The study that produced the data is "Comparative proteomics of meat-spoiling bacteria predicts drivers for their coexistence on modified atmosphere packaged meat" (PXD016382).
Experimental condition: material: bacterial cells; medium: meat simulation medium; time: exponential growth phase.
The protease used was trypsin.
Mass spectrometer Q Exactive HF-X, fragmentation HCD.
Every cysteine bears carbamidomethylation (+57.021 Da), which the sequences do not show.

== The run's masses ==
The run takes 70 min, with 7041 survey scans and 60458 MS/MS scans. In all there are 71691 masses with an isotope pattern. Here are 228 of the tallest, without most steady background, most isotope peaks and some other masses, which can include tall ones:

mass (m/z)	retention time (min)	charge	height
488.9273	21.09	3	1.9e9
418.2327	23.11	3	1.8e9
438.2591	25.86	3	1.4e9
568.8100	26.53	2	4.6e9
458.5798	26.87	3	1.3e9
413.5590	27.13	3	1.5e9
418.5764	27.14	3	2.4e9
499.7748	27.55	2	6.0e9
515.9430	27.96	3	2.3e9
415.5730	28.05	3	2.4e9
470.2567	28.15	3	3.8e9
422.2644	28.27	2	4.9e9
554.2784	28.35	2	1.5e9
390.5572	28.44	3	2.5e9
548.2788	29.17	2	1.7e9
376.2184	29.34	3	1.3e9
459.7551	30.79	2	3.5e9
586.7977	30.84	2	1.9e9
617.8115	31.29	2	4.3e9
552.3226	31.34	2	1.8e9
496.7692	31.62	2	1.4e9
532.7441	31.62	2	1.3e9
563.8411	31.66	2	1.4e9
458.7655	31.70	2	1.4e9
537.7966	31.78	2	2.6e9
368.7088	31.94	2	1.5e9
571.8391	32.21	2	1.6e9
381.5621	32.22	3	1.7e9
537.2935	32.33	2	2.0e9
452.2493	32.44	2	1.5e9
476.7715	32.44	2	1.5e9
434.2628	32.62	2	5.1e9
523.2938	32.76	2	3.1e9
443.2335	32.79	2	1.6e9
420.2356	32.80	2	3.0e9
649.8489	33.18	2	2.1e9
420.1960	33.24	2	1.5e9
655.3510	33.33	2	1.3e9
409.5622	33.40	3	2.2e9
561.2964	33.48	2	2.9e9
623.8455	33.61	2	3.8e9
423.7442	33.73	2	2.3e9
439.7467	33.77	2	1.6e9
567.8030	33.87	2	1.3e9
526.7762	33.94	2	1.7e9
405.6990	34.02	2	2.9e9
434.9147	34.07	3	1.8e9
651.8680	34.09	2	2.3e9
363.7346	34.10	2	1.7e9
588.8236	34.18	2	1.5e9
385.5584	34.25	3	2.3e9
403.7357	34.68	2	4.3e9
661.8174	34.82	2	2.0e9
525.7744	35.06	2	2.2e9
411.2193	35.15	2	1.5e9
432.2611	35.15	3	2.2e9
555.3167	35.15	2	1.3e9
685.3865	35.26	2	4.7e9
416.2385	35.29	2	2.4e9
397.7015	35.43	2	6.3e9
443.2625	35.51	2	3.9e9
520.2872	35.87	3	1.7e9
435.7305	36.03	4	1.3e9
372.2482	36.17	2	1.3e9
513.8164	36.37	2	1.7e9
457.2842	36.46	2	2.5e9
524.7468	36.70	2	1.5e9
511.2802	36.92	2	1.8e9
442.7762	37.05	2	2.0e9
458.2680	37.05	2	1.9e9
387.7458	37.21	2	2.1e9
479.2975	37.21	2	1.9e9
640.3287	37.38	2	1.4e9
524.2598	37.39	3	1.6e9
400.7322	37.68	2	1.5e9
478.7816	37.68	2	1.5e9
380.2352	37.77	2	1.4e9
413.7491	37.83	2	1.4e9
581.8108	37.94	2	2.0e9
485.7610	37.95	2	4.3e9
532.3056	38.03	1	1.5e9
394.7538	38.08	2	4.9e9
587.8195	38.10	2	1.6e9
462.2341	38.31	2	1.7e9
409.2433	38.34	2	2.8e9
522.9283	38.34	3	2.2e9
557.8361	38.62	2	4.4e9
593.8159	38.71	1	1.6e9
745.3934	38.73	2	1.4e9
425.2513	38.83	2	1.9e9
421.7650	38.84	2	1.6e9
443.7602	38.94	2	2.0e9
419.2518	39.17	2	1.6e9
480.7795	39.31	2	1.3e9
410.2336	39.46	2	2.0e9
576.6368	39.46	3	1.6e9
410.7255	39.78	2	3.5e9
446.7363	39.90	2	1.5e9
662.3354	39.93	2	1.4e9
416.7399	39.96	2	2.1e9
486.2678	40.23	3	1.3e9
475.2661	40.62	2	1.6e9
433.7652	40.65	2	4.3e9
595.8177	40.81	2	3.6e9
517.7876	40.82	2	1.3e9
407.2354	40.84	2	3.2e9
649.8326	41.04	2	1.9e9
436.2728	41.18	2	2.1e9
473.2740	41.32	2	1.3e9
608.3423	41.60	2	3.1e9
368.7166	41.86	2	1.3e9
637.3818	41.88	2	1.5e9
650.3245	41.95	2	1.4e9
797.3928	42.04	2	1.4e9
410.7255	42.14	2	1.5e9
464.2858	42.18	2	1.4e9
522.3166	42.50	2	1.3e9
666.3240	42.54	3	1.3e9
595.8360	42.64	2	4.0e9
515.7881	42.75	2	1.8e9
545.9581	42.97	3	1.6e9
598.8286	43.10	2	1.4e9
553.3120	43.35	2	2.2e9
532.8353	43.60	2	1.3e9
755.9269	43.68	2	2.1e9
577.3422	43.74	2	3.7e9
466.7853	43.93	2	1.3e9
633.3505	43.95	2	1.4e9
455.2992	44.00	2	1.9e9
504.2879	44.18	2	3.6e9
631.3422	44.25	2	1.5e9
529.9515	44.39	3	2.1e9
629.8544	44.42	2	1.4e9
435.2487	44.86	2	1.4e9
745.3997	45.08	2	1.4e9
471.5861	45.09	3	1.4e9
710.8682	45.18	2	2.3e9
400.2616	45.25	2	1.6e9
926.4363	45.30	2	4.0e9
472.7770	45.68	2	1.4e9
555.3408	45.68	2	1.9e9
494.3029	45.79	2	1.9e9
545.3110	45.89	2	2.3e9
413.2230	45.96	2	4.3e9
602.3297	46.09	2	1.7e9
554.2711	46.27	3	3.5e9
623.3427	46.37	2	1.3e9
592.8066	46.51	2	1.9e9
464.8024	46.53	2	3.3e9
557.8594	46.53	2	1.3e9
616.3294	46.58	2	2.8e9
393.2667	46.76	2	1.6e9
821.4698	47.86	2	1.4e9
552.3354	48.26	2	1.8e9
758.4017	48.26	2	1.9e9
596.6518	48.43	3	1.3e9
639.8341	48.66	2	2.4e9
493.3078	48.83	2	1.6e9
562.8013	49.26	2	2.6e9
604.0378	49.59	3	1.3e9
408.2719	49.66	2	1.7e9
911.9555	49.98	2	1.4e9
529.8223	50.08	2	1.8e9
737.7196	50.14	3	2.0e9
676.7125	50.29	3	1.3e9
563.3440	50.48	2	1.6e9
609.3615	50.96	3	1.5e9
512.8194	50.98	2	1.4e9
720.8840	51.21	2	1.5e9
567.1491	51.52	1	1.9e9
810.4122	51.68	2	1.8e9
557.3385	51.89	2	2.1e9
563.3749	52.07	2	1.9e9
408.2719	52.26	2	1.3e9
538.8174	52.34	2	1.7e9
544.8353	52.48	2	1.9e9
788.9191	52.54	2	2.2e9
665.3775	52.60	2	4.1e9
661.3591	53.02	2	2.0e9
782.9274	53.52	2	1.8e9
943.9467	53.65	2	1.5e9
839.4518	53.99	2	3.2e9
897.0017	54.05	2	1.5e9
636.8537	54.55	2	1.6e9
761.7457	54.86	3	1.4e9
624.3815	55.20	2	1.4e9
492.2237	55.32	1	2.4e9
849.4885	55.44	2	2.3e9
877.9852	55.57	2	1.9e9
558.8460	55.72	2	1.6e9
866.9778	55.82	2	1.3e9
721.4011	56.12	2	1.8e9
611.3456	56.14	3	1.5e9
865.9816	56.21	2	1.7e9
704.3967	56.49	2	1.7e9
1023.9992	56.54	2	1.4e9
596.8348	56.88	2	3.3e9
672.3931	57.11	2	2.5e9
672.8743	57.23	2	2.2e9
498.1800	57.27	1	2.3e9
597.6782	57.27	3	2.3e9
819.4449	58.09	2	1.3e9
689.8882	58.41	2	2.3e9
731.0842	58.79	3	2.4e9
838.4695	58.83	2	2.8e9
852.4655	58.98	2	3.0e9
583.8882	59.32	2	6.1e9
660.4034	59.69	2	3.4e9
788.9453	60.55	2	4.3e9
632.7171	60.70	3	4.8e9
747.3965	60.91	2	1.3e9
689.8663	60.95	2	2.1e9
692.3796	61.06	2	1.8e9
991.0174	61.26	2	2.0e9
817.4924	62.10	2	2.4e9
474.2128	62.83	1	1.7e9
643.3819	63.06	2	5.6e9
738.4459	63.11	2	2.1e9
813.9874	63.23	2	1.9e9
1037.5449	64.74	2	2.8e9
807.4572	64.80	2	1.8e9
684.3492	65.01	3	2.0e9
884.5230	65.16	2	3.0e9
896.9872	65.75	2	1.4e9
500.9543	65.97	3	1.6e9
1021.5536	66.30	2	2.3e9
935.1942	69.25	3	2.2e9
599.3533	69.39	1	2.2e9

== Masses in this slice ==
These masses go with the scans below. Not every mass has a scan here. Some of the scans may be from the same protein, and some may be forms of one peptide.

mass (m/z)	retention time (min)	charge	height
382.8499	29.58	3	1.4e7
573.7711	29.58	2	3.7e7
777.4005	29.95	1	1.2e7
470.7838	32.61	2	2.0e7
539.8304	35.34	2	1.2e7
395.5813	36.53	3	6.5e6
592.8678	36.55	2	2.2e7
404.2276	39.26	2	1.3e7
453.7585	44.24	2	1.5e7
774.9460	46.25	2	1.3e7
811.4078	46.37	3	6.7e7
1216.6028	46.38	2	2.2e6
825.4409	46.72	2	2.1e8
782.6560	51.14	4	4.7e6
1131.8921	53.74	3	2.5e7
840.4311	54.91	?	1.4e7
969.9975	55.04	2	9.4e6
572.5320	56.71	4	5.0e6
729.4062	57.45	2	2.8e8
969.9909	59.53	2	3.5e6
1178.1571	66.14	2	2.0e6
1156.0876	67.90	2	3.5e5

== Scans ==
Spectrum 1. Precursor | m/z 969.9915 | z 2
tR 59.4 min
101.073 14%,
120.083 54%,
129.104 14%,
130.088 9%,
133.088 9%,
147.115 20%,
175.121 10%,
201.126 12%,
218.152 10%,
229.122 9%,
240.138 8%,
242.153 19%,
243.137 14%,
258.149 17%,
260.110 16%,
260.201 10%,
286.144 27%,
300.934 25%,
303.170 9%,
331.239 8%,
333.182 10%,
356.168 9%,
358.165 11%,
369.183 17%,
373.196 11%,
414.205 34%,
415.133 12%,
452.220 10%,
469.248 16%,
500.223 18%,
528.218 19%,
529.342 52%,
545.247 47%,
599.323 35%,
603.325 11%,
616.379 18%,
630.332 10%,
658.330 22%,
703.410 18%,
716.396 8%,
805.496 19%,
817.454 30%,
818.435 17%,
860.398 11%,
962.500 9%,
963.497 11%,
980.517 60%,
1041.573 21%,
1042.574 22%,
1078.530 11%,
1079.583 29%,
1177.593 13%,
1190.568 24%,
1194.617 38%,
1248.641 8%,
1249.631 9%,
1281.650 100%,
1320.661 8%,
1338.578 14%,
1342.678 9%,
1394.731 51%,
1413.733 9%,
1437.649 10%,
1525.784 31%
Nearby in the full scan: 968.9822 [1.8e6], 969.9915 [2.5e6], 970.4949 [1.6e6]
Proposed sequence: N[Deamidated]GIQMLSDVYNSSPTALK (confidence 98%)
From: UDP-N-acetylmuramoyl-tripeptide--D-alanyl-D-alanine ligase (murF, A0A291C1D6)
Explained peaks: Imm-Q at 101.073 | y1-H2O at 129.104 | y1-NH3 at 130.088 | y1 at 147.115 | internal-LS at 201.126 | internal-IQ at 242.153 | a3 at 258.149 | internal-QM at 260.110 | y2 at 260.201 | b3 at 286.144 | y3 at 331.239 | internal-IQM at 373.196 | b4 at 414.205 | b5-NH3 at 528.218 | y5 at 529.342 | b5 at 545.247 | y6 at 616.379 | a6 at 630.332 | b6 at 658.330 | y7 at 703.410 | y8 at 817.454 | b8 at 860.398 | y9-H2O at 962.500 | y9-NH3 at 963.497 | y9 at 980.517 | y10 at 1079.583 | y11-NH3 at 1177.593 | y11 at 1194.617 | y12 at 1281.650 | y13 at 1394.731 | y14 at 1525.784

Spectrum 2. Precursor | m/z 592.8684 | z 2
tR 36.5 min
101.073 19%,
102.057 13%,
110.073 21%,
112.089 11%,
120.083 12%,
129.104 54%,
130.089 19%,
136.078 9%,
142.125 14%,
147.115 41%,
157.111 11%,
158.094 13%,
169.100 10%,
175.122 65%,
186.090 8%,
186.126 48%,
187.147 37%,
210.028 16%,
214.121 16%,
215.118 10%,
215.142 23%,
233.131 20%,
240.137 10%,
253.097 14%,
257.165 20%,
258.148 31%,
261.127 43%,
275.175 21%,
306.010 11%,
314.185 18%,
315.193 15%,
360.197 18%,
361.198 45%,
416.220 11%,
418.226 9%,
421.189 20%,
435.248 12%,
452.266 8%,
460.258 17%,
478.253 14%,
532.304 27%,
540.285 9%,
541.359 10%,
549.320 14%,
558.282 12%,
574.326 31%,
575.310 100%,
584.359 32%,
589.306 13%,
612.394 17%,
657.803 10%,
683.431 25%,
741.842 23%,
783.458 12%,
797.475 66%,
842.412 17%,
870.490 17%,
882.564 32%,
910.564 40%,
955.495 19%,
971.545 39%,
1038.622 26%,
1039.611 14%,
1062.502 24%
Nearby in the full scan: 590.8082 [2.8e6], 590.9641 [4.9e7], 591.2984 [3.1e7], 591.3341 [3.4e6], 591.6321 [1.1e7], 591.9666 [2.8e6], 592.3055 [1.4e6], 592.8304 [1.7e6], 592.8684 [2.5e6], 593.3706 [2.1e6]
Proposed sequence: RLGVSVANIQK (confidence 99%)
From: UDP-N-acetylmuramoyl-tripeptide--D-alanyl-D-alanine ligase (murF, A0A291C1D6)
Explained peaks: Imm-Q at 101.073 | Imm-R-NH3 at 112.089 | y1-H2O at 129.104 | y1-NH3 at 130.089 | y1 at 147.115 | b5(2+) at 257.165 | y2-NH3 at 258.148 | y2 at 275.175 | precursor-NH3(2+) at 584.359 | b6 at 612.394 | b7 at 683.431 | b8 at 797.475 | a9 at 882.564 | b9 at 910.564 | b10 at 1038.622

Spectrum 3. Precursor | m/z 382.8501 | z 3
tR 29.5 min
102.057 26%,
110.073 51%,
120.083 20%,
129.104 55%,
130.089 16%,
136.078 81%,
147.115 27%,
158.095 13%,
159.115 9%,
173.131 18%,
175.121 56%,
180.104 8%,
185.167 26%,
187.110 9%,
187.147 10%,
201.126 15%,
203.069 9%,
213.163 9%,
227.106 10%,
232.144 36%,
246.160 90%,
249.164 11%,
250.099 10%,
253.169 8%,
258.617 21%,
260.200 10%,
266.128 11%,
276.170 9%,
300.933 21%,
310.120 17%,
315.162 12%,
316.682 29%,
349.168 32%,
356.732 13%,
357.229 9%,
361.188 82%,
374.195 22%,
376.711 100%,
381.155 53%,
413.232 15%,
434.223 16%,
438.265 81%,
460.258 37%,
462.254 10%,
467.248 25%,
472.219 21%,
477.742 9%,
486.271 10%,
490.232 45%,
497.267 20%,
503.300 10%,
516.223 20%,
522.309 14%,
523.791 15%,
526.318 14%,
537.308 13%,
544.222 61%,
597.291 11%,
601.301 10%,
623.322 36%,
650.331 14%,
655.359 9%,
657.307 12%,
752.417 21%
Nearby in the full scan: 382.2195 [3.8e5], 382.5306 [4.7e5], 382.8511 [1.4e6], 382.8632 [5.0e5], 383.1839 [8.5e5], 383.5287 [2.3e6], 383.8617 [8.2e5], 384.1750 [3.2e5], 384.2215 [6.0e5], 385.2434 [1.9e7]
Proposed sequence: DGHAYIEDAR (confidence 99%)
From: UDP-N-acetylmuramoyl-tripeptide--D-alanyl-D-alanine ligase (murF, A0A291C1D6)
Explained peaks: Imm-E at 102.057 | Imm-H at 110.073 | Imm-Y at 136.078 | y1-NH3 at 158.095 | y1 at 175.121 | y2 at 246.160 | internal-GHA at 266.128 | b3 at 310.120 | y3 at 361.188 | b4 at 381.155 | y4-H2O at 472.219 | y4 at 490.232 | a5 at 516.223 | b5 at 544.222 | b6 at 657.307

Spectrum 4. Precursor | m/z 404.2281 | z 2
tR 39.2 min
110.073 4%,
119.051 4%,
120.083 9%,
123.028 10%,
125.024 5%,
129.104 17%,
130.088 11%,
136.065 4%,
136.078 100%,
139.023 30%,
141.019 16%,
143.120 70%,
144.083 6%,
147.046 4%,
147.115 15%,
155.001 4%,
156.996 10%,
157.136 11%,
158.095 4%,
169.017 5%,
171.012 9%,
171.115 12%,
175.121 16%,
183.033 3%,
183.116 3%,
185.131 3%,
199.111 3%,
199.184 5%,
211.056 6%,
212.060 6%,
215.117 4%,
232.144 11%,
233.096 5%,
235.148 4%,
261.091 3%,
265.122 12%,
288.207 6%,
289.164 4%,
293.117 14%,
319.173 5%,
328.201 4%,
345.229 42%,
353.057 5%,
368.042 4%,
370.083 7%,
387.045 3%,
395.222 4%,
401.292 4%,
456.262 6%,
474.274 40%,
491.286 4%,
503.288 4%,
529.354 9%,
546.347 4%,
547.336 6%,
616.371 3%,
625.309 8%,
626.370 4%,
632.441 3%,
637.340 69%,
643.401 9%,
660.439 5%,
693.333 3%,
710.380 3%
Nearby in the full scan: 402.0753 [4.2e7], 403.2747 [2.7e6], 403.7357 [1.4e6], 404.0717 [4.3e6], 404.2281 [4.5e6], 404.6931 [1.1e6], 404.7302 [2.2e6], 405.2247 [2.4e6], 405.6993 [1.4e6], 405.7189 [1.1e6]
Proposed sequence: GLYEIGR (confidence 85%)
From: UDP-N-acetylmuramoyl-tripeptide--D-alanyl-D-alanine ligase (murF, A0A291C1D6)
Explained peaks: Imm-Y at 136.078 | a2 at 143.120 | y1-NH3 at 158.095 | b2 at 171.115 | y1 at 175.121 | y2-NH3 at 215.117 | y2 at 232.144 | internal-YE-CO at 265.122 | internal-YE at 293.117 | y5(2+) at 319.173 | y3-NH3 at 328.201 | y3 at 345.229 | precursor-H2O(2+) at 395.222 | y4-H2O at 456.262 | y4 at 474.274 | y5 at 637.340

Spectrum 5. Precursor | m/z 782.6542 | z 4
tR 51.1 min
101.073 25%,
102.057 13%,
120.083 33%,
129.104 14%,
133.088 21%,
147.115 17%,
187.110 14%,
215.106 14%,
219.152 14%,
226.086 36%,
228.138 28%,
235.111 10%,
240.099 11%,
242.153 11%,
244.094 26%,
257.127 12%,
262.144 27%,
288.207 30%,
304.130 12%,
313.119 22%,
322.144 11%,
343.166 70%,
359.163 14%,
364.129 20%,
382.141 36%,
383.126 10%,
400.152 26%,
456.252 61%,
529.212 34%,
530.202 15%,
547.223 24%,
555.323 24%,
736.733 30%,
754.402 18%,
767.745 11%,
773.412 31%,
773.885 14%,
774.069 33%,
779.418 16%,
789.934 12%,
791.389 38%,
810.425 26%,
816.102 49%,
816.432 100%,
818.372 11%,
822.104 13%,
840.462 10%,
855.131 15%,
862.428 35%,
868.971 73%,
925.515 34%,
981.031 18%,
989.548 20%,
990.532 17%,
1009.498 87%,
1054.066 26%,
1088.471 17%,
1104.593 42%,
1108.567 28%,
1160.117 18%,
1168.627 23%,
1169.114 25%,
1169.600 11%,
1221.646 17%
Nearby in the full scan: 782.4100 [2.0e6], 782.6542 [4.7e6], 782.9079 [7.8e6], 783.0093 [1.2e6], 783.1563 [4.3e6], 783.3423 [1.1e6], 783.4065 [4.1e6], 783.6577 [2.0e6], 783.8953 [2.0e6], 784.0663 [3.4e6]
Proposed sequence: ENSSFVQQTEQLGTAHAVMQARPLLEDK (confidence 99%)
From: Bifunctional protein GlmU (glmU, A0A1D2LGS4)
Explained peaks: Imm-Q at 101.073 | a1 at 102.057 | Imm-F at 120.083 | y1-H2O at 129.104 | y1 at 147.115 | b2-H2O at 226.086 | b2 at 244.094 | y2 at 262.144 | b3-H2O at 313.119 | internal-SSF at 322.144 | internal-QTE at 359.163 | b4-H2O at 400.152 | b5-H2O at 547.223 | y20(3+) at 736.733 | y21(3+) at 779.418 | y14(2+) at 789.934 | y22(3+) at 822.104 | y15(2+) at 840.462 | y23(3+) at 855.131 | y16(2+) at 868.971 | y17(2+) at 925.515 | y18-NH3(2+) at 981.031 | y18(2+) at 989.548 | y19(2+) at 1054.066 | y20(2+) at 1104.593 | y21-NH3(2+) at 1160.117 | y21(2+) at 1168.627
Likely also present: DVQLVFAPTTSEEK (2+, m/z 782.41): b2 at 215.106 | b3 at 343.166 | b4 at 456.252 | b5 at 555.323 | y7 at 791.389 | y8 at 862.428 | y9 at 1009.498 | y10 at 1108.567

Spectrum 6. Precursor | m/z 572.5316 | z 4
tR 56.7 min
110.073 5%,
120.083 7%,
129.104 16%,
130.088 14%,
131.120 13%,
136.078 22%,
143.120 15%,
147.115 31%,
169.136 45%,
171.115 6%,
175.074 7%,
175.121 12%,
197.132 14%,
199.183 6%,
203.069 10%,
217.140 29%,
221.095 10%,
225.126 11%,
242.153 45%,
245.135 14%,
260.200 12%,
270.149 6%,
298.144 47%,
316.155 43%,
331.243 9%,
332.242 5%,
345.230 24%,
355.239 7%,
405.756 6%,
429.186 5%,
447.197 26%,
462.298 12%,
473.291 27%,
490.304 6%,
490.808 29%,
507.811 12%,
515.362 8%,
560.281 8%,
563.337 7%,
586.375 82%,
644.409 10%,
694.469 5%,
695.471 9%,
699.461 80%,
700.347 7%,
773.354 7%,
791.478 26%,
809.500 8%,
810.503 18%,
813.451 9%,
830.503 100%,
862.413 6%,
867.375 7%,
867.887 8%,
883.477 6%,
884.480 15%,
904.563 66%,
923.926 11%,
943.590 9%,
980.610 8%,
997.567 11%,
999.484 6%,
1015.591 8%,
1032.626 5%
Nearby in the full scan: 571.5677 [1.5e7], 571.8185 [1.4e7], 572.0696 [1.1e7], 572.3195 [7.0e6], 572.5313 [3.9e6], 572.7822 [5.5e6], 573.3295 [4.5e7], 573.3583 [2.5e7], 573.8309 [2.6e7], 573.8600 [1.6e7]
Proposed sequence: unassigned

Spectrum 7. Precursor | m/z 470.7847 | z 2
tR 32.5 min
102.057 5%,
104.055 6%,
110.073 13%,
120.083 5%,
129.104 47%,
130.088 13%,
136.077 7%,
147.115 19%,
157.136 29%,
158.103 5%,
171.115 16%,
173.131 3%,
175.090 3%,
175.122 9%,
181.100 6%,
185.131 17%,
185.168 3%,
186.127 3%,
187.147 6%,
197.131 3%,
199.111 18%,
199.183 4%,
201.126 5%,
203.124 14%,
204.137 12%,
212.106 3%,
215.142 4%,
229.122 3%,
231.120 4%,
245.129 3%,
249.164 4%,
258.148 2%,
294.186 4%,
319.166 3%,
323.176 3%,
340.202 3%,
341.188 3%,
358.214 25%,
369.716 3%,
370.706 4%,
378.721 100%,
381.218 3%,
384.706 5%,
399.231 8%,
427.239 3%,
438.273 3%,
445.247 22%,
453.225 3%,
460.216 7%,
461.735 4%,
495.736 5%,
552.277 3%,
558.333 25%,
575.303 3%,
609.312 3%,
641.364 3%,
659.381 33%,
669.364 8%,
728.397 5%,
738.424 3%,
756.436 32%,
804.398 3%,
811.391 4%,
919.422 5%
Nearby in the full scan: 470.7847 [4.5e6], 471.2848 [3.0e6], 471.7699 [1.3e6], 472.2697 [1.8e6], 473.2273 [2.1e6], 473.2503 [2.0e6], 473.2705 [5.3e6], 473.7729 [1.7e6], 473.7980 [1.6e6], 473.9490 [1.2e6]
Proposed sequence: LAPTISPNK (confidence 99%)
From: Phosphatidate cytidylyltransferase (cdsA, A0A1D2KTN1)
Explained peaks: y1-H2O at 129.104 | y1-NH3 at 130.088 | y1 at 147.115 | a2 at 157.136 | internal-PT-CO at 171.115 | internal-IS-CO at 173.131 | internal-PT-H2O at 181.100 | b2 at 185.131 | internal-TI-CO at 187.147 | internal-TI-H2O at 197.131 | internal-PT at 199.111 | internal-IS at 201.126 | internal-PN at 212.106 | internal-TI at 215.142 | y3-H2O at 340.202 | y3-NH3 at 341.188 | y3 at 358.214 | y7-H2O(2+) at 369.716 | y7(2+) at 378.721 | internal-PTIS at 399.231 | y4-H2O at 427.239 | y4 at 445.247 | y5 at 558.333 | y6-H2O at 641.364 | y6 at 659.381 | y7-H2O at 738.424 | y7 at 756.436

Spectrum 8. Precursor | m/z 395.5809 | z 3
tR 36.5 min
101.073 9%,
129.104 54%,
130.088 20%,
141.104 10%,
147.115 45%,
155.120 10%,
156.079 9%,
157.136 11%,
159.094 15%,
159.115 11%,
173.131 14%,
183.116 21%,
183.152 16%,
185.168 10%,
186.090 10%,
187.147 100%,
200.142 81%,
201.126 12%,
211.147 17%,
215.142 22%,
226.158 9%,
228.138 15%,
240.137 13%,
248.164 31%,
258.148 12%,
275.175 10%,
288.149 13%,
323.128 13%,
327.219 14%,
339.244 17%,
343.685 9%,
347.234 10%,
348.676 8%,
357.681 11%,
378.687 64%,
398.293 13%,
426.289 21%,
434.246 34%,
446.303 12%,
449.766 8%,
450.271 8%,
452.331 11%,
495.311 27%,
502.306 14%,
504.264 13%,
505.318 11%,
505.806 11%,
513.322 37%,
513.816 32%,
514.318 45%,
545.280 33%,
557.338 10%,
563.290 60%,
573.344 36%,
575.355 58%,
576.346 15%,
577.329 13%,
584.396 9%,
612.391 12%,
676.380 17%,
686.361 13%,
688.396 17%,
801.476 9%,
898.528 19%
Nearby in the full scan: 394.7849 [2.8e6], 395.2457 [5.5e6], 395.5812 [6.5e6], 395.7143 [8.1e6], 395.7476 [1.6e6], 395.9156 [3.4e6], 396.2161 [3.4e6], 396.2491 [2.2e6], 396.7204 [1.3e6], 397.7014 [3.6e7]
The same neutral mass as scan 2, at another charge and at about the same time. Shared peaks include that scan's b6, y1 and y2.
Proposed sequence: RLGVSVANIQK (confidence 99%)
From: UDP-N-acetylmuramoyl-tripeptide--D-alanyl-D-alanine ligase (murF, A0A291C1D6)
Explained peaks: Imm-Q at 101.073 | y1-H2O at 129.104 | y1-NH3 at 130.088 | y1 at 147.115 | y2-NH3 at 258.148 | y2 at 275.175 | b3 at 327.219 | a4 at 398.293 | b4 at 426.289 | b5-H2O at 495.311 | y4 at 502.306 | y10-H2O(2+) at 505.806 | b5 at 513.322 | y5 at 573.344 | a6 at 584.396 | b6 at 612.391

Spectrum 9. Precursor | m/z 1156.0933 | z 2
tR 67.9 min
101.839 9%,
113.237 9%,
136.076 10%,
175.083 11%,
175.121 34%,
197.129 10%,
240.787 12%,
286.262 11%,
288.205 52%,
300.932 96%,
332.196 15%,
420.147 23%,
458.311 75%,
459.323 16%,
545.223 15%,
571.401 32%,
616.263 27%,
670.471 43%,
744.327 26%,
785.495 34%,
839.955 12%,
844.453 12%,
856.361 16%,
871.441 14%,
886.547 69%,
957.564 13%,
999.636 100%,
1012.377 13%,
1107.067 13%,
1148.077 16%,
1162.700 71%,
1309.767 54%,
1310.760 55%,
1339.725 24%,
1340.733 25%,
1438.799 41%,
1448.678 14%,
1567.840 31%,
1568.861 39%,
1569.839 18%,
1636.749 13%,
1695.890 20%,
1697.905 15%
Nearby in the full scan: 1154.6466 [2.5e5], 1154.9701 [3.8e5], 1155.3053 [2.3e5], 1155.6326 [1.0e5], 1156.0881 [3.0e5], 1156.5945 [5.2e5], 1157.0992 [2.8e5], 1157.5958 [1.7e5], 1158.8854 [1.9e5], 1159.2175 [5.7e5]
Proposed sequence: VTNDN[Deamidated]AQEEFYLTDVIGILR (confidence 60%); or VTN[Deamidated]DNAQEEFYLTDVIGILR (confidence 35%)
The doubt is over which residue is modified.
From: Bifunctional protein GlmU (glmU, A0A1D2LGS4)
Explained peaks (first sequence): Imm-Y at 136.076 | y1 at 175.121 | y2 at 288.205 | y4 at 458.311 | b5 at 545.223 | y5 at 571.401 | b6 at 616.263 | y6 at 670.471 | b7 at 744.327 | y7 at 785.495 | y14-NH3(2+) at 839.955 | y8 at 886.547 | y9 at 999.636 | y10 at 1162.700 | y11 at 1309.767 | y11 iso1 at 1310.760 | y12 at 1438.799 | y13 at 1567.840 | y14 at 1695.890

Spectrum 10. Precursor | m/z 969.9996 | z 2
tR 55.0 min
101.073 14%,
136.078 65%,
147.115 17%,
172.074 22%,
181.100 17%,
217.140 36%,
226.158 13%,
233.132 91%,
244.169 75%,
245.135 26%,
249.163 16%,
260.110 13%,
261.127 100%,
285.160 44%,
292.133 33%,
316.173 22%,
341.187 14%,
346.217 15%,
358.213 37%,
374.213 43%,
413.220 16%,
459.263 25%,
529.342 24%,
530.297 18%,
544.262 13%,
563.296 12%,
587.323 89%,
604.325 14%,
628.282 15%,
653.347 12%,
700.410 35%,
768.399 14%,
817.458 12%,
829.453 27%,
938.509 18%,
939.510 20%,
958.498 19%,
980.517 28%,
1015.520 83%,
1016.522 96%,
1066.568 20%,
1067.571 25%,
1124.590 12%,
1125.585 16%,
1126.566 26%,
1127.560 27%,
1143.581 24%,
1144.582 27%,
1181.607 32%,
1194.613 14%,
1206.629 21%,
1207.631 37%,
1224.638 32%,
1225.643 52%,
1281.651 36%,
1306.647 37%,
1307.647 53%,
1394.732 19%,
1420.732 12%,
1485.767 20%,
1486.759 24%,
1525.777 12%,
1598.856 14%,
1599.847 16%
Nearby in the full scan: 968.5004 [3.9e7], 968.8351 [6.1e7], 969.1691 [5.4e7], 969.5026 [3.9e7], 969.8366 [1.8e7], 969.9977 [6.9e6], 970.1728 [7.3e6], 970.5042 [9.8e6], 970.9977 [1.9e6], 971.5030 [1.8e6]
Proposed sequence: NGIQMLSDVYNSSPTALK selected as M+1 (confidence 99%)
From: UDP-N-acetylmuramoyl-tripeptide--D-alanyl-D-alanine ligase (murF, A0A291C1D6)
Explained peaks: Imm-Q at 101.073 | Imm-Y at 136.078 | y1 at 147.115 | b2 at 172.074 | b3 at 285.160 | b4 at 413.220 | y5 at 529.342 | b5 at 544.262 | y8 at 817.458 | y9 at 980.517 | y11 at 1194.613 | y12 at 1281.651 | y13 at 1394.732 | y14 at 1525.777

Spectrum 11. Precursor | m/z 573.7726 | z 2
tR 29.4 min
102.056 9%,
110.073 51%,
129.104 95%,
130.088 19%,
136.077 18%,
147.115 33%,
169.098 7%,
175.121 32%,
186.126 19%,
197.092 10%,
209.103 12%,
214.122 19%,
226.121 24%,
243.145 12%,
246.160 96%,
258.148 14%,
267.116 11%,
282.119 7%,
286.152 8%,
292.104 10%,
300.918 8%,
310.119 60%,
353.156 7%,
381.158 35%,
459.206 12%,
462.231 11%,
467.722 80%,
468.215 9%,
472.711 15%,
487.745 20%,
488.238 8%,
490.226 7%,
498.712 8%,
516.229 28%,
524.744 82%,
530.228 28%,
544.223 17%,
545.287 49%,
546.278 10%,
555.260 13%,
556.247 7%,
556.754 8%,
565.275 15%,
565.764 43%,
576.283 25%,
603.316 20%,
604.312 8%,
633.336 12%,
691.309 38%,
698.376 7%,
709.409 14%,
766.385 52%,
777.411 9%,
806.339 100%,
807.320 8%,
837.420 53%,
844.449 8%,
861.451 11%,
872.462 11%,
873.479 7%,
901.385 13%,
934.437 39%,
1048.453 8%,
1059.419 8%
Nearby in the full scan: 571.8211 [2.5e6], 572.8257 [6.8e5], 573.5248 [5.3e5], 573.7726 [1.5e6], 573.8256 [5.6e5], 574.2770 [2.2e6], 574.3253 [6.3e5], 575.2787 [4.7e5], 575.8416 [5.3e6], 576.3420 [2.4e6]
The same neutral mass as scan 3, at another charge and at about the same time. The peaks in common include scan 3's b3, b4, b5, y1 and y2.
Proposed sequence: DGHAYIEDAR (confidence 99%)
From: UDP-N-acetylmuramoyl-tripeptide--D-alanyl-D-alanine ligase (murF, A0A291C1D6)
Explained peaks: Imm-E at 102.056 | Imm-H at 110.073 | Imm-Y at 136.077 | y1 at 175.121 | y2 at 246.160 | b3 at 310.119 | b4 at 381.158 | y8(2+) at 487.745 | a5 at 516.229 | b5 at 544.223 | y5 at 603.316 | y6 at 766.385 | y7 at 837.420 | b8 at 901.385

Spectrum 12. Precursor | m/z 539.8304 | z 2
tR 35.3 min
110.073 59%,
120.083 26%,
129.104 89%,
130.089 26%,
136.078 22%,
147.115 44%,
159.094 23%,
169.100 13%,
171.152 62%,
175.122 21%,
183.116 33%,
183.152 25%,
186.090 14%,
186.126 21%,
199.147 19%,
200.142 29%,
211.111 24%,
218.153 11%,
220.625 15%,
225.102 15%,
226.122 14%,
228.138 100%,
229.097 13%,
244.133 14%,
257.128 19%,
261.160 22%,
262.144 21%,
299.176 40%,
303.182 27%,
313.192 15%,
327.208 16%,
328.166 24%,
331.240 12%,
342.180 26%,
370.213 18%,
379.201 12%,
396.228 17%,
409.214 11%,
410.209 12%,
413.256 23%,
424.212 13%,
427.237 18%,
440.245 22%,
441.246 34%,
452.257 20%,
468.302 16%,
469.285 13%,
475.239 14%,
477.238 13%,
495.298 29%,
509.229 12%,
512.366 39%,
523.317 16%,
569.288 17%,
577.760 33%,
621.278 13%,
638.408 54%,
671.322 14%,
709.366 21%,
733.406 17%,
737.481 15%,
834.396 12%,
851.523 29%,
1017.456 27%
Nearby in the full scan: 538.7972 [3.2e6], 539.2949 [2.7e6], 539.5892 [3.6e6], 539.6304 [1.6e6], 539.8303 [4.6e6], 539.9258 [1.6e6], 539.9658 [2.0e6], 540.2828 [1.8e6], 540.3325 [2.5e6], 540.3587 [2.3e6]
Proposed sequence: LNNVVAHLAK (confidence 99%)
From: UDP-N-acetylmuramoyl-tripeptide--D-alanyl-D-alanine ligase (murF, A0A291C1D6)
Explained peaks: Imm-H at 110.073 | y1-H2O at 129.104 | y1-NH3 at 130.089 | y1 at 147.115 | a2 at 200.142 | b2-NH3 at 211.111 | y2 at 218.153 | b2 at 228.138 | internal-NVV at 313.192 | internal-NNV at 328.166 | y3 at 331.240 | b3 at 342.180 | a4 at 413.256 | internal-NNVV at 427.237 | b4 at 441.246 | y4 at 468.302 | y6 at 638.408 | y7 at 737.481 | y8 at 851.523
Likely also present: LNFSHGDFEEHGAR (3+, m/z 539.25): y1 at 175.122 | y3 at 303.182 | y4 at 440.245 | y5 at 569.288 | y9 at 1017.456

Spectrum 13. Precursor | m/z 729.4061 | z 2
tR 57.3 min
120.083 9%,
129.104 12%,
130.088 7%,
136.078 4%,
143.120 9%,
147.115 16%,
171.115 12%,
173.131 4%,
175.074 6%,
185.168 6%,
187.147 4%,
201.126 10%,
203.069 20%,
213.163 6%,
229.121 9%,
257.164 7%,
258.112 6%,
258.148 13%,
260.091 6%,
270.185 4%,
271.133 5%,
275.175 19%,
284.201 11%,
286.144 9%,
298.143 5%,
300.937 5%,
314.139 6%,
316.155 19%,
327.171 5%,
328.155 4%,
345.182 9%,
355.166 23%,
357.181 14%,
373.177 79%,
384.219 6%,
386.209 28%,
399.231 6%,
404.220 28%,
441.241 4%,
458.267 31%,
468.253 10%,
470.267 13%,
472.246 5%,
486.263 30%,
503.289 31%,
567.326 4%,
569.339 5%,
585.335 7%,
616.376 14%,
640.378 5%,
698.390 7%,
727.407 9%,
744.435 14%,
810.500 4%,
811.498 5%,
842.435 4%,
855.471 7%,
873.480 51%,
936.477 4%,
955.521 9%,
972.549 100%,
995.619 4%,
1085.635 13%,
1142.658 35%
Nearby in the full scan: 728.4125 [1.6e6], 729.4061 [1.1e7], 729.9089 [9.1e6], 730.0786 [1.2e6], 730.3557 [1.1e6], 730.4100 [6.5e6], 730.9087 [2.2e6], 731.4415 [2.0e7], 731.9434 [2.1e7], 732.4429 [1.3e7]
Proposed sequence: SDLGIVEQIVEQK (confidence 99%)
From: Bifunctional protein GlmU (glmU, A0A1D2LGS4)
Explained peaks: y1-H2O at 129.104 | y1-NH3 at 130.088 | internal-LG-CO at 143.120 | y1 at 147.115 | internal-LG at 171.115 | a2 at 175.074 | internal-IV-CO at 185.168 | internal-DL-CO at 201.126 | b2 at 203.069 | internal-IV at 213.163 | internal-DL at 229.121 | y2-H2O at 257.164 | internal-EQ at 258.112 | y2-NH3 at 258.148 | internal-GIV at 270.185 | y2 at 275.175 | internal-LGI at 284.201 | internal-DLG at 286.144 | b3-H2O at 298.143 | b3 at 316.155 | a4 at 345.182 | b4-H2O at 355.166 | internal-VEQ at 357.181 | b4 at 373.177 | y3-H2O at 386.209 | internal-DLGI at 399.231 | y3 at 404.220 | a5 at 458.267 | b5-H2O at 468.253 | internal-IVEQ at 470.267 | b5 at 486.263 | y4 at 503.289 | b6-H2O at 567.326 | b6 at 585.335 | y5 at 616.376 | y6-NH3 at 727.407 | y6 at 744.435 | b8 at 842.435 | y7-H2O at 855.471 | y7 at 873.480 | b9 at 955.521 | y8 at 972.549 | y9 at 1085.635 | y10 at 1142.658

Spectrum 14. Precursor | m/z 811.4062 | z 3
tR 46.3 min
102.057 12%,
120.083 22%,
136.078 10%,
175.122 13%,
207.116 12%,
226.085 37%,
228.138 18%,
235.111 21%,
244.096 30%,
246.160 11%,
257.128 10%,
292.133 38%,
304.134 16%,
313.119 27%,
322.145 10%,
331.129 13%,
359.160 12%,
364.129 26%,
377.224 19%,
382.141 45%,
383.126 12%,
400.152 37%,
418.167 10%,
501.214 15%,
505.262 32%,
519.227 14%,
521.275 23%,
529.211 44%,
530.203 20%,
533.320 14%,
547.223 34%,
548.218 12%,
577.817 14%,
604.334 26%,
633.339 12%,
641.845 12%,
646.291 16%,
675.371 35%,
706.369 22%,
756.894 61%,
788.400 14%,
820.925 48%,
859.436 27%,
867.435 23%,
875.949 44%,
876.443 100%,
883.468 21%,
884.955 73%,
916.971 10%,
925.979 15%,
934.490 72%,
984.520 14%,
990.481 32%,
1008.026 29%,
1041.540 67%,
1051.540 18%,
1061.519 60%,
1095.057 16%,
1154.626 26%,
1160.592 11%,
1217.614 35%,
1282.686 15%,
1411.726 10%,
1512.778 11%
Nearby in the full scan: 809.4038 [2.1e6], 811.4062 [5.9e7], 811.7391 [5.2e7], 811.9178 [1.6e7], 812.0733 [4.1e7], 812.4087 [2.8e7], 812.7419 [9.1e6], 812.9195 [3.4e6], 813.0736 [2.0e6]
Against scan 5, the neutral mass is about 695.39 Da lighter. Recurring here: that scan's b2. Moved by the same mass, divided by the ion's charge: that scan's y16(2+) to 521.275 (y10(2+) here), y17(2+) to 577.817 (y11(2+) here), y18(2+) to 641.845 (y12(2+) here), y19(2+) to 706.369 (y13(2+) here), y20(2+) to 756.894 (y14(2+) here).
Proposed sequence: ENSSFVQQTEQLGTAHAVMQAR (confidence 99%)
From: Bifunctional protein GlmU (glmU, A0A1D2LGS4)
Explained peaks: a1 at 102.057 | Imm-F at 120.083 | y1 at 175.122 | internal-SF-CO at 207.116 | b2-H2O at 226.085 | internal-VQ at 228.138 | internal-SF at 235.111 | b2 at 244.096 | y2 at 246.160 | internal-QQ at 257.128 | internal-SSF-H2O at 304.134 | b3-H2O at 313.119 | internal-SSF at 322.145 | b3 at 331.129 | internal-QTE at 359.160 | b4-H2O at 400.152 | b4 at 418.167 | y4 at 505.262 | y10(2+) at 521.275 | b5-H2O at 547.223 | y11(2+) at 577.817 | y5 at 604.334 | y12-NH3(2+) at 633.339 | y12(2+) at 641.845 | b6-H2O at 646.291 | y6 at 675.371 | y13(2+) at 706.369 | y14(2+) at 756.894 | y15(2+) at 820.925 | y16-H2O(2+) at 875.949 | y16-NH3(2+) at 876.443 | y8 at 883.468 | y16(2+) at 884.955 | y17-NH3(2+) at 925.979 | y17(2+) at 934.490 | y9 at 984.520 | y18(2+) at 1008.026 | y10 at 1041.540 | y19(2+) at 1051.540 | y20(2+) at 1095.057 | y11 at 1154.626 | y12 at 1282.686 | y13 at 1411.726 | y14 at 1512.778

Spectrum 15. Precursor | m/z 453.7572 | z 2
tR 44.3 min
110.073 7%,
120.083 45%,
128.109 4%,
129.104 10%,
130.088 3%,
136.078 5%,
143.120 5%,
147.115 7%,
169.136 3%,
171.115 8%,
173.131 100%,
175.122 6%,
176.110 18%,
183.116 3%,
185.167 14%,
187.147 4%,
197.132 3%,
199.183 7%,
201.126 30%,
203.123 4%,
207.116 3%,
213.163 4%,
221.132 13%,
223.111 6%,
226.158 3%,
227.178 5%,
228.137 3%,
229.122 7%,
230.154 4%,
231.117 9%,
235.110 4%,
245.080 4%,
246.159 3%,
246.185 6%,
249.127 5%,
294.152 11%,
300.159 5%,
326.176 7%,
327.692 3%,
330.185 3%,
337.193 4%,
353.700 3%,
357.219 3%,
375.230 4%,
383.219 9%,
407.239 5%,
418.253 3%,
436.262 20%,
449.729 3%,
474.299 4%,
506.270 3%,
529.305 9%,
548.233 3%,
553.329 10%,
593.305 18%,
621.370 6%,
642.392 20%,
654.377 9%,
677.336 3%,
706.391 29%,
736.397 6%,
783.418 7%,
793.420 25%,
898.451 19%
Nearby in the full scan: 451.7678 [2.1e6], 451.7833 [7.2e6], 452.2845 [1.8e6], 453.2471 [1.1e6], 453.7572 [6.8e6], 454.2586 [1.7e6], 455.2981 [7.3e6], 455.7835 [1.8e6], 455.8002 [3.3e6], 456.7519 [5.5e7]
Proposed sequence: IGN[Deamidated]FVEVK (confidence 99%)
From: Bifunctional protein GlmU (glmU, A0A1D2LGS4)
Explained peaks: Imm-F at 120.083 | y1-H2O at 129.104 | y1-NH3 at 130.088 | a2 at 143.120 | y1 at 147.115 | b2 at 171.115 | y2 at 246.185 | y3-H2O at 357.219 | y3 at 375.230 | y4 at 474.299 | y5 at 621.370 | y6 at 736.397 | y7 at 793.420

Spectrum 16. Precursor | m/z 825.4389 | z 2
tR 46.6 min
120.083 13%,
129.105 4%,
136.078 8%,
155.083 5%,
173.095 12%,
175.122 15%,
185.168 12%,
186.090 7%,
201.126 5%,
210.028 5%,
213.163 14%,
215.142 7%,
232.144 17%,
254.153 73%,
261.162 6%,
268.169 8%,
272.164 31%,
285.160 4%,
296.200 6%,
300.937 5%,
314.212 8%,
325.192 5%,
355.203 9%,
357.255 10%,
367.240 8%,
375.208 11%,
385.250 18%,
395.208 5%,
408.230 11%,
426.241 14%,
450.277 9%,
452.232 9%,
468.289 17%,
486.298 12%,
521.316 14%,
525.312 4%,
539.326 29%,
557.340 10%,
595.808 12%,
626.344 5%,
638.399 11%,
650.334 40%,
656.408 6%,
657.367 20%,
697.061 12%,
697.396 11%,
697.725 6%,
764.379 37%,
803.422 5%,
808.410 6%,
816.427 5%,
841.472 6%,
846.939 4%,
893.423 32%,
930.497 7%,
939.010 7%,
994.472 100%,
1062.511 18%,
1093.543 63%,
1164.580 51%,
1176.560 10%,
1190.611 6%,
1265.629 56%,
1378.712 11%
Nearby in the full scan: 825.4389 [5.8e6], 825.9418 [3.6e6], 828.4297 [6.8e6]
Proposed sequence: ATVLTAVTENPTGYGR (confidence 99%)
From: Bifunctional protein GlmU (glmU, A0A1D2LGS4)
Explained peaks: Imm-Y at 136.078 | b2-H2O at 155.083 | b2 at 173.095 | y1 at 175.122 | internal-VL-CO at 185.168 | internal-TV at 201.126 | internal-VL at 213.163 | internal-LT at 215.142 | y2 at 232.144 | b3-H2O at 254.153 | b3 at 272.164 | internal-TVL-H2O at 296.200 | internal-TVL at 314.212 | a4 at 357.255 | b4-H2O at 367.240 | b4 at 385.250 | y3 at 395.208 | y4 at 452.232 | b5-H2O at 468.289 | b5 at 486.298 | b6-H2O at 539.326 | b6 at 557.340 | b7-H2O at 638.399 | y6 at 650.334 | b7 at 656.408 | y7 at 764.379 | precursor-H2O(2+) at 816.427 | y8 at 893.423 | y9 at 994.472 | y10 at 1093.543 | y11 at 1164.580 | y12 at 1265.629 | y13 at 1378.712

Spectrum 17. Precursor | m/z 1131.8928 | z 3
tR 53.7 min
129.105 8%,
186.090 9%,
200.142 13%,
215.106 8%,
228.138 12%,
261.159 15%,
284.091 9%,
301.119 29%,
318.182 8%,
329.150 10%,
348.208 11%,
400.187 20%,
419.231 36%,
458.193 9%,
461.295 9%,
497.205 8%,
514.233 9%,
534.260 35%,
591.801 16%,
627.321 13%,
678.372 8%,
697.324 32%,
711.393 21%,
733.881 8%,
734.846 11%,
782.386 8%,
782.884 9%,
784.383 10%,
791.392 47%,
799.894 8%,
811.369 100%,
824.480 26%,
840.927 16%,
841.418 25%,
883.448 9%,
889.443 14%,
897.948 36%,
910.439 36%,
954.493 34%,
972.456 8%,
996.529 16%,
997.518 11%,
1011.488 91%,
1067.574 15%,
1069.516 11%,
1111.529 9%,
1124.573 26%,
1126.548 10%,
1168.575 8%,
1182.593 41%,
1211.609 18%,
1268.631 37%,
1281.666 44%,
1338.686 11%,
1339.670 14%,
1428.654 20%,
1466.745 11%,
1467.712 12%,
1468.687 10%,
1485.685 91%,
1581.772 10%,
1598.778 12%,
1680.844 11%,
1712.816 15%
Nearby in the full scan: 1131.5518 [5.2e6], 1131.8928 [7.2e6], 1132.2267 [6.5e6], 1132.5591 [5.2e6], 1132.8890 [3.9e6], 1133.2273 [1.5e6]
Proposed sequence: IPHLSYIGDADVGQDVNIGCGSITVNYDGTNK selected as M+1 (confidence 99%)
From: Bifunctional protein GlmU (glmU, A0A1D2LGS4)
Explained peaks: y1-H2O at 129.105 | internal-GQ at 186.090 | internal-NI-CO at 200.142 | internal-DV at 215.106 | internal-NI at 228.138 | y2 at 261.159 | internal-GQD at 301.119 | internal-DVN at 329.150 | b3 at 348.208 | internal-DVGQ at 400.187 | y4 at 419.231 | b4 at 461.295 | y5 at 534.260 | b11(2+) at 591.801 | y6 at 697.324 | b6 at 711.393 | b14(2+) at 733.881 | b15-H2O(2+) at 782.386 | b15-NH3(2+) at 782.884 | b15(2+) at 791.392 | y15(2+) at 799.894 | y7 at 811.369 | b7 at 824.480 | b16(2+) at 840.927 | b17-NH3(2+) at 889.443 | b17(2+) at 897.948 | y8 at 910.439 | b18(2+) at 954.493 | b9 at 996.529 | y9 at 1011.488 | b10 at 1067.574 | y10 at 1124.573 | b11 at 1182.593 | y11 at 1211.609 | y12 at 1268.631 | b12 at 1281.666 | b13 at 1338.686 | b26-H2O(2+) at 1339.670 | y13 at 1428.654 | b14 at 1466.745 | y14 at 1485.685 | b15 at 1581.772 | y15 at 1598.778 | b16 at 1680.844 | y16 at 1712.816

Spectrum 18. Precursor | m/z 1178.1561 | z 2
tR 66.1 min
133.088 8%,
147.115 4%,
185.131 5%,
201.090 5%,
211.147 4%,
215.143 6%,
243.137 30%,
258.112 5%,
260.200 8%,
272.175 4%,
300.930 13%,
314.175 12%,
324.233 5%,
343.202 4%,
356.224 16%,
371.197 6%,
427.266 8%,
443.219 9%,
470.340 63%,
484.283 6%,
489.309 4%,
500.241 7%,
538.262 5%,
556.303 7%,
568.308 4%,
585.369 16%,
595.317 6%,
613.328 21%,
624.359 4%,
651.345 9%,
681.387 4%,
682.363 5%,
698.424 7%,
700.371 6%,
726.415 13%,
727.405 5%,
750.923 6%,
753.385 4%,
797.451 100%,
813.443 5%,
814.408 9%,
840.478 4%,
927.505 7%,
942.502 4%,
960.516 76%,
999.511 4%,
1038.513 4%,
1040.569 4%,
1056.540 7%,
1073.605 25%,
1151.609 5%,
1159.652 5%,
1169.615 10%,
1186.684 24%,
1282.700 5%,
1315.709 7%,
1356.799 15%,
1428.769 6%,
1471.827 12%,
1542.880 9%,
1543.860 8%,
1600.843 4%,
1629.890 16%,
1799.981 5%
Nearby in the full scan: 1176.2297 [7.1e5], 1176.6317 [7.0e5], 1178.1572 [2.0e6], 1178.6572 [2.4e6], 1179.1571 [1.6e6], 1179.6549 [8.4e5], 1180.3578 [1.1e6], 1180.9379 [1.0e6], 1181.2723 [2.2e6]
Proposed sequence: LEIAEGLSADGLLIYPDDPLLK (confidence 99%)
From: UDP-N-acetylmuramoyl-tripeptide--D-alanyl-D-alanine ligase (murF, A0A291C1D6)
Explained peaks: y1 at 147.115 | internal-IA at 185.131 | internal-AE at 201.090 | internal-PL at 211.147 | a2 at 215.143 | b2 at 243.137 | internal-AEG at 258.112 | y2 at 260.200 | internal-EIA at 314.175 | internal-PLL at 324.233 | b3 at 356.224 | internal-IAEG at 371.197 | b4 at 427.266 | internal-EIAE at 443.219 | y4 at 470.340 | internal-PDDPL at 538.262 | b5 at 556.303 | y5 at 585.369 | b6-H2O at 595.317 | b6 at 613.328 | internal-PDDPLL at 651.345 | b7 at 726.415 | y13-H2O(2+) at 727.405 | y7 at 797.451 | b8 at 813.443 | y8-H2O at 942.502 | y8 at 960.516 | b10 at 999.511 | b11-H2O at 1038.513 | b11 at 1056.540 | y9 at 1073.605 | b12-H2O at 1151.609 | b12 at 1169.615 | y10 at 1186.684 | b13 at 1282.700 | y12 at 1356.799 | y13 at 1471.827 | y14 at 1542.880 | y15 at 1629.890 | y17 at 1799.981

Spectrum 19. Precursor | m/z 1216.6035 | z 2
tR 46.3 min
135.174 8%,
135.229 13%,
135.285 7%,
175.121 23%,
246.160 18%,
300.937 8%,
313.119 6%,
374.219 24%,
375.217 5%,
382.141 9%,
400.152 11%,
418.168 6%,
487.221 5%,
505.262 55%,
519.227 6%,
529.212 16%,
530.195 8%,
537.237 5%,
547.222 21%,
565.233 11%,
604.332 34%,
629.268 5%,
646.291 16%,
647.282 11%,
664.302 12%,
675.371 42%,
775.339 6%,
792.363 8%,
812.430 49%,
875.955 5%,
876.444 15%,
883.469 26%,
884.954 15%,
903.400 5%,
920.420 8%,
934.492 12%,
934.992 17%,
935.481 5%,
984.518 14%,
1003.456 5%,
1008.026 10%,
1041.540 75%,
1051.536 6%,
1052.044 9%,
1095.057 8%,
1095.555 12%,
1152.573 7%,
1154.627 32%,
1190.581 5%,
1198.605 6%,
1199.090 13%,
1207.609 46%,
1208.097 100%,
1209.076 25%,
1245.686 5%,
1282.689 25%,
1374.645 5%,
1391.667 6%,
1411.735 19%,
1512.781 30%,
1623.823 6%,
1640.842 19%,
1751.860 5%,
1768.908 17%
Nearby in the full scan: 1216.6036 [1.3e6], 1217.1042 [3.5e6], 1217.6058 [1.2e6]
The same neutral mass as scan 14, in a different charge state and at about the same time. Shared peaks include scan 14's y12, y13, y14, y16(2+), y17(2+), y18(2+), y19(2+) and y20(2+).
Proposed sequence: ENSSFVQQTEQLGTAHAVMQAR (confidence 99%)
From: Bifunctional protein GlmU (glmU, A0A1D2LGS4)
Explained peaks: y1 at 175.121 | y2 at 246.160 | b3-H2O at 313.119 | y3 at 374.219 | b4-H2O at 400.152 | b4 at 418.168 | internal-QQTE at 487.221 | y4 at 505.262 | a5 at 537.237 | b5-H2O at 547.222 | b5 at 565.233 | y5 at 604.332 | b6-H2O at 646.291 | b6-NH3 at 647.282 | b6 at 664.302 | y6 at 675.371 | b7-NH3 at 775.339 | b7 at 792.363 | y7 at 812.430 | y16-H2O(2+) at 875.955 | y16-NH3(2+) at 876.444 | y8 at 883.469 | y16(2+) at 884.954 | b8-NH3 at 903.400 | b8 at 920.420 | y17(2+) at 934.492 | y17(2+) iso1 at 934.992 | y9 at 984.518 | b9-H2O at 1003.456 | y18(2+) at 1008.026 | y10 at 1041.540 | y19(2+) at 1051.536 | y19(2+) iso1 at 1052.044 | y20(2+) at 1095.057 | y20(2+) iso1 at 1095.555 | y11 at 1154.627 | precursor-NH3(2+) at 1208.097 | y12 at 1282.689 | b12-NH3 at 1374.645 | b12 at 1391.667 | y13 at 1411.735 | y14 at 1512.781 | y15-NH3 at 1623.823 | y15 at 1640.842 | y16-NH3 at 1751.860 | y16 at 1768.908

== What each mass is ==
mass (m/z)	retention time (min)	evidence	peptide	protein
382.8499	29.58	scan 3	DGHAYIEDAR	murF
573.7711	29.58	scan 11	DGHAYIEDAR	murF
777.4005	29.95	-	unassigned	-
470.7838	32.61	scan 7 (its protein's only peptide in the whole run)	LAPTISPNK	cdsA (rests on one peptide)
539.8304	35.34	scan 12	LNNVVAHLAK	murF
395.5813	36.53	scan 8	RLGVSVANIQK	murF
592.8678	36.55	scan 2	RLGVSVANIQK	murF
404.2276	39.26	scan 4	GLYEIGR	murF
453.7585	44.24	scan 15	IGN[Deamidated]FVEVK	glmU
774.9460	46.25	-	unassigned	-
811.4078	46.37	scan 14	ENSSFVQQTEQLGTAHAVMQAR	glmU
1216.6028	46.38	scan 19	ENSSFVQQTEQLGTAHAVMQAR	glmU
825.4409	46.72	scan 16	ATVLTAVTENPTGYGR	glmU
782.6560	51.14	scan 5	ENSSFVQQTEQLGTAHAVMQARPLLEDK	glmU
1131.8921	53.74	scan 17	IPHLSYIGDADVGQDVNIGCGSITVNYDGTNK selected as M+1	glmU
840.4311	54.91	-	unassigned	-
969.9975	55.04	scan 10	NGIQMLSDVYNSSPTALK selected as M+1	murF
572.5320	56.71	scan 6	unassigned	-
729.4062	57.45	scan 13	SDLGIVEQIVEQK	glmU
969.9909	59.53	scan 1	N[Deamidated]GIQMLSDVYNSSPTALK	murF
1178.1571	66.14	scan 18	LEIAEGLSADGLLIYPDDPLLK	murF
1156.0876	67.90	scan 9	VTNDN[Deamidated]AQEEFYLTDVIGILR (site uncertain)	glmU

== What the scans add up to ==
- Scans 1, 2, 3, 4, 8, 10, 11, 12 and 18: 6 peptides of UDP-N-acetylmuramoyl-tripeptide--D-alanyl-D-alanine ligase (murF, A0A291C1D6). These scans cover residues 48-57, 206-227, 295-312, 324-341 and 444-453 of its 453 residues.
- Scans 5, 9, 13, 14, 15, 16, 17 and 19: 7 peptides of Bifunctional protein GlmU (glmU, A0A1D2LGS4). These scans cover residues 66-93, 126-141, 145-157, 188-207, 344-351 and 361-392 of its 458 residues.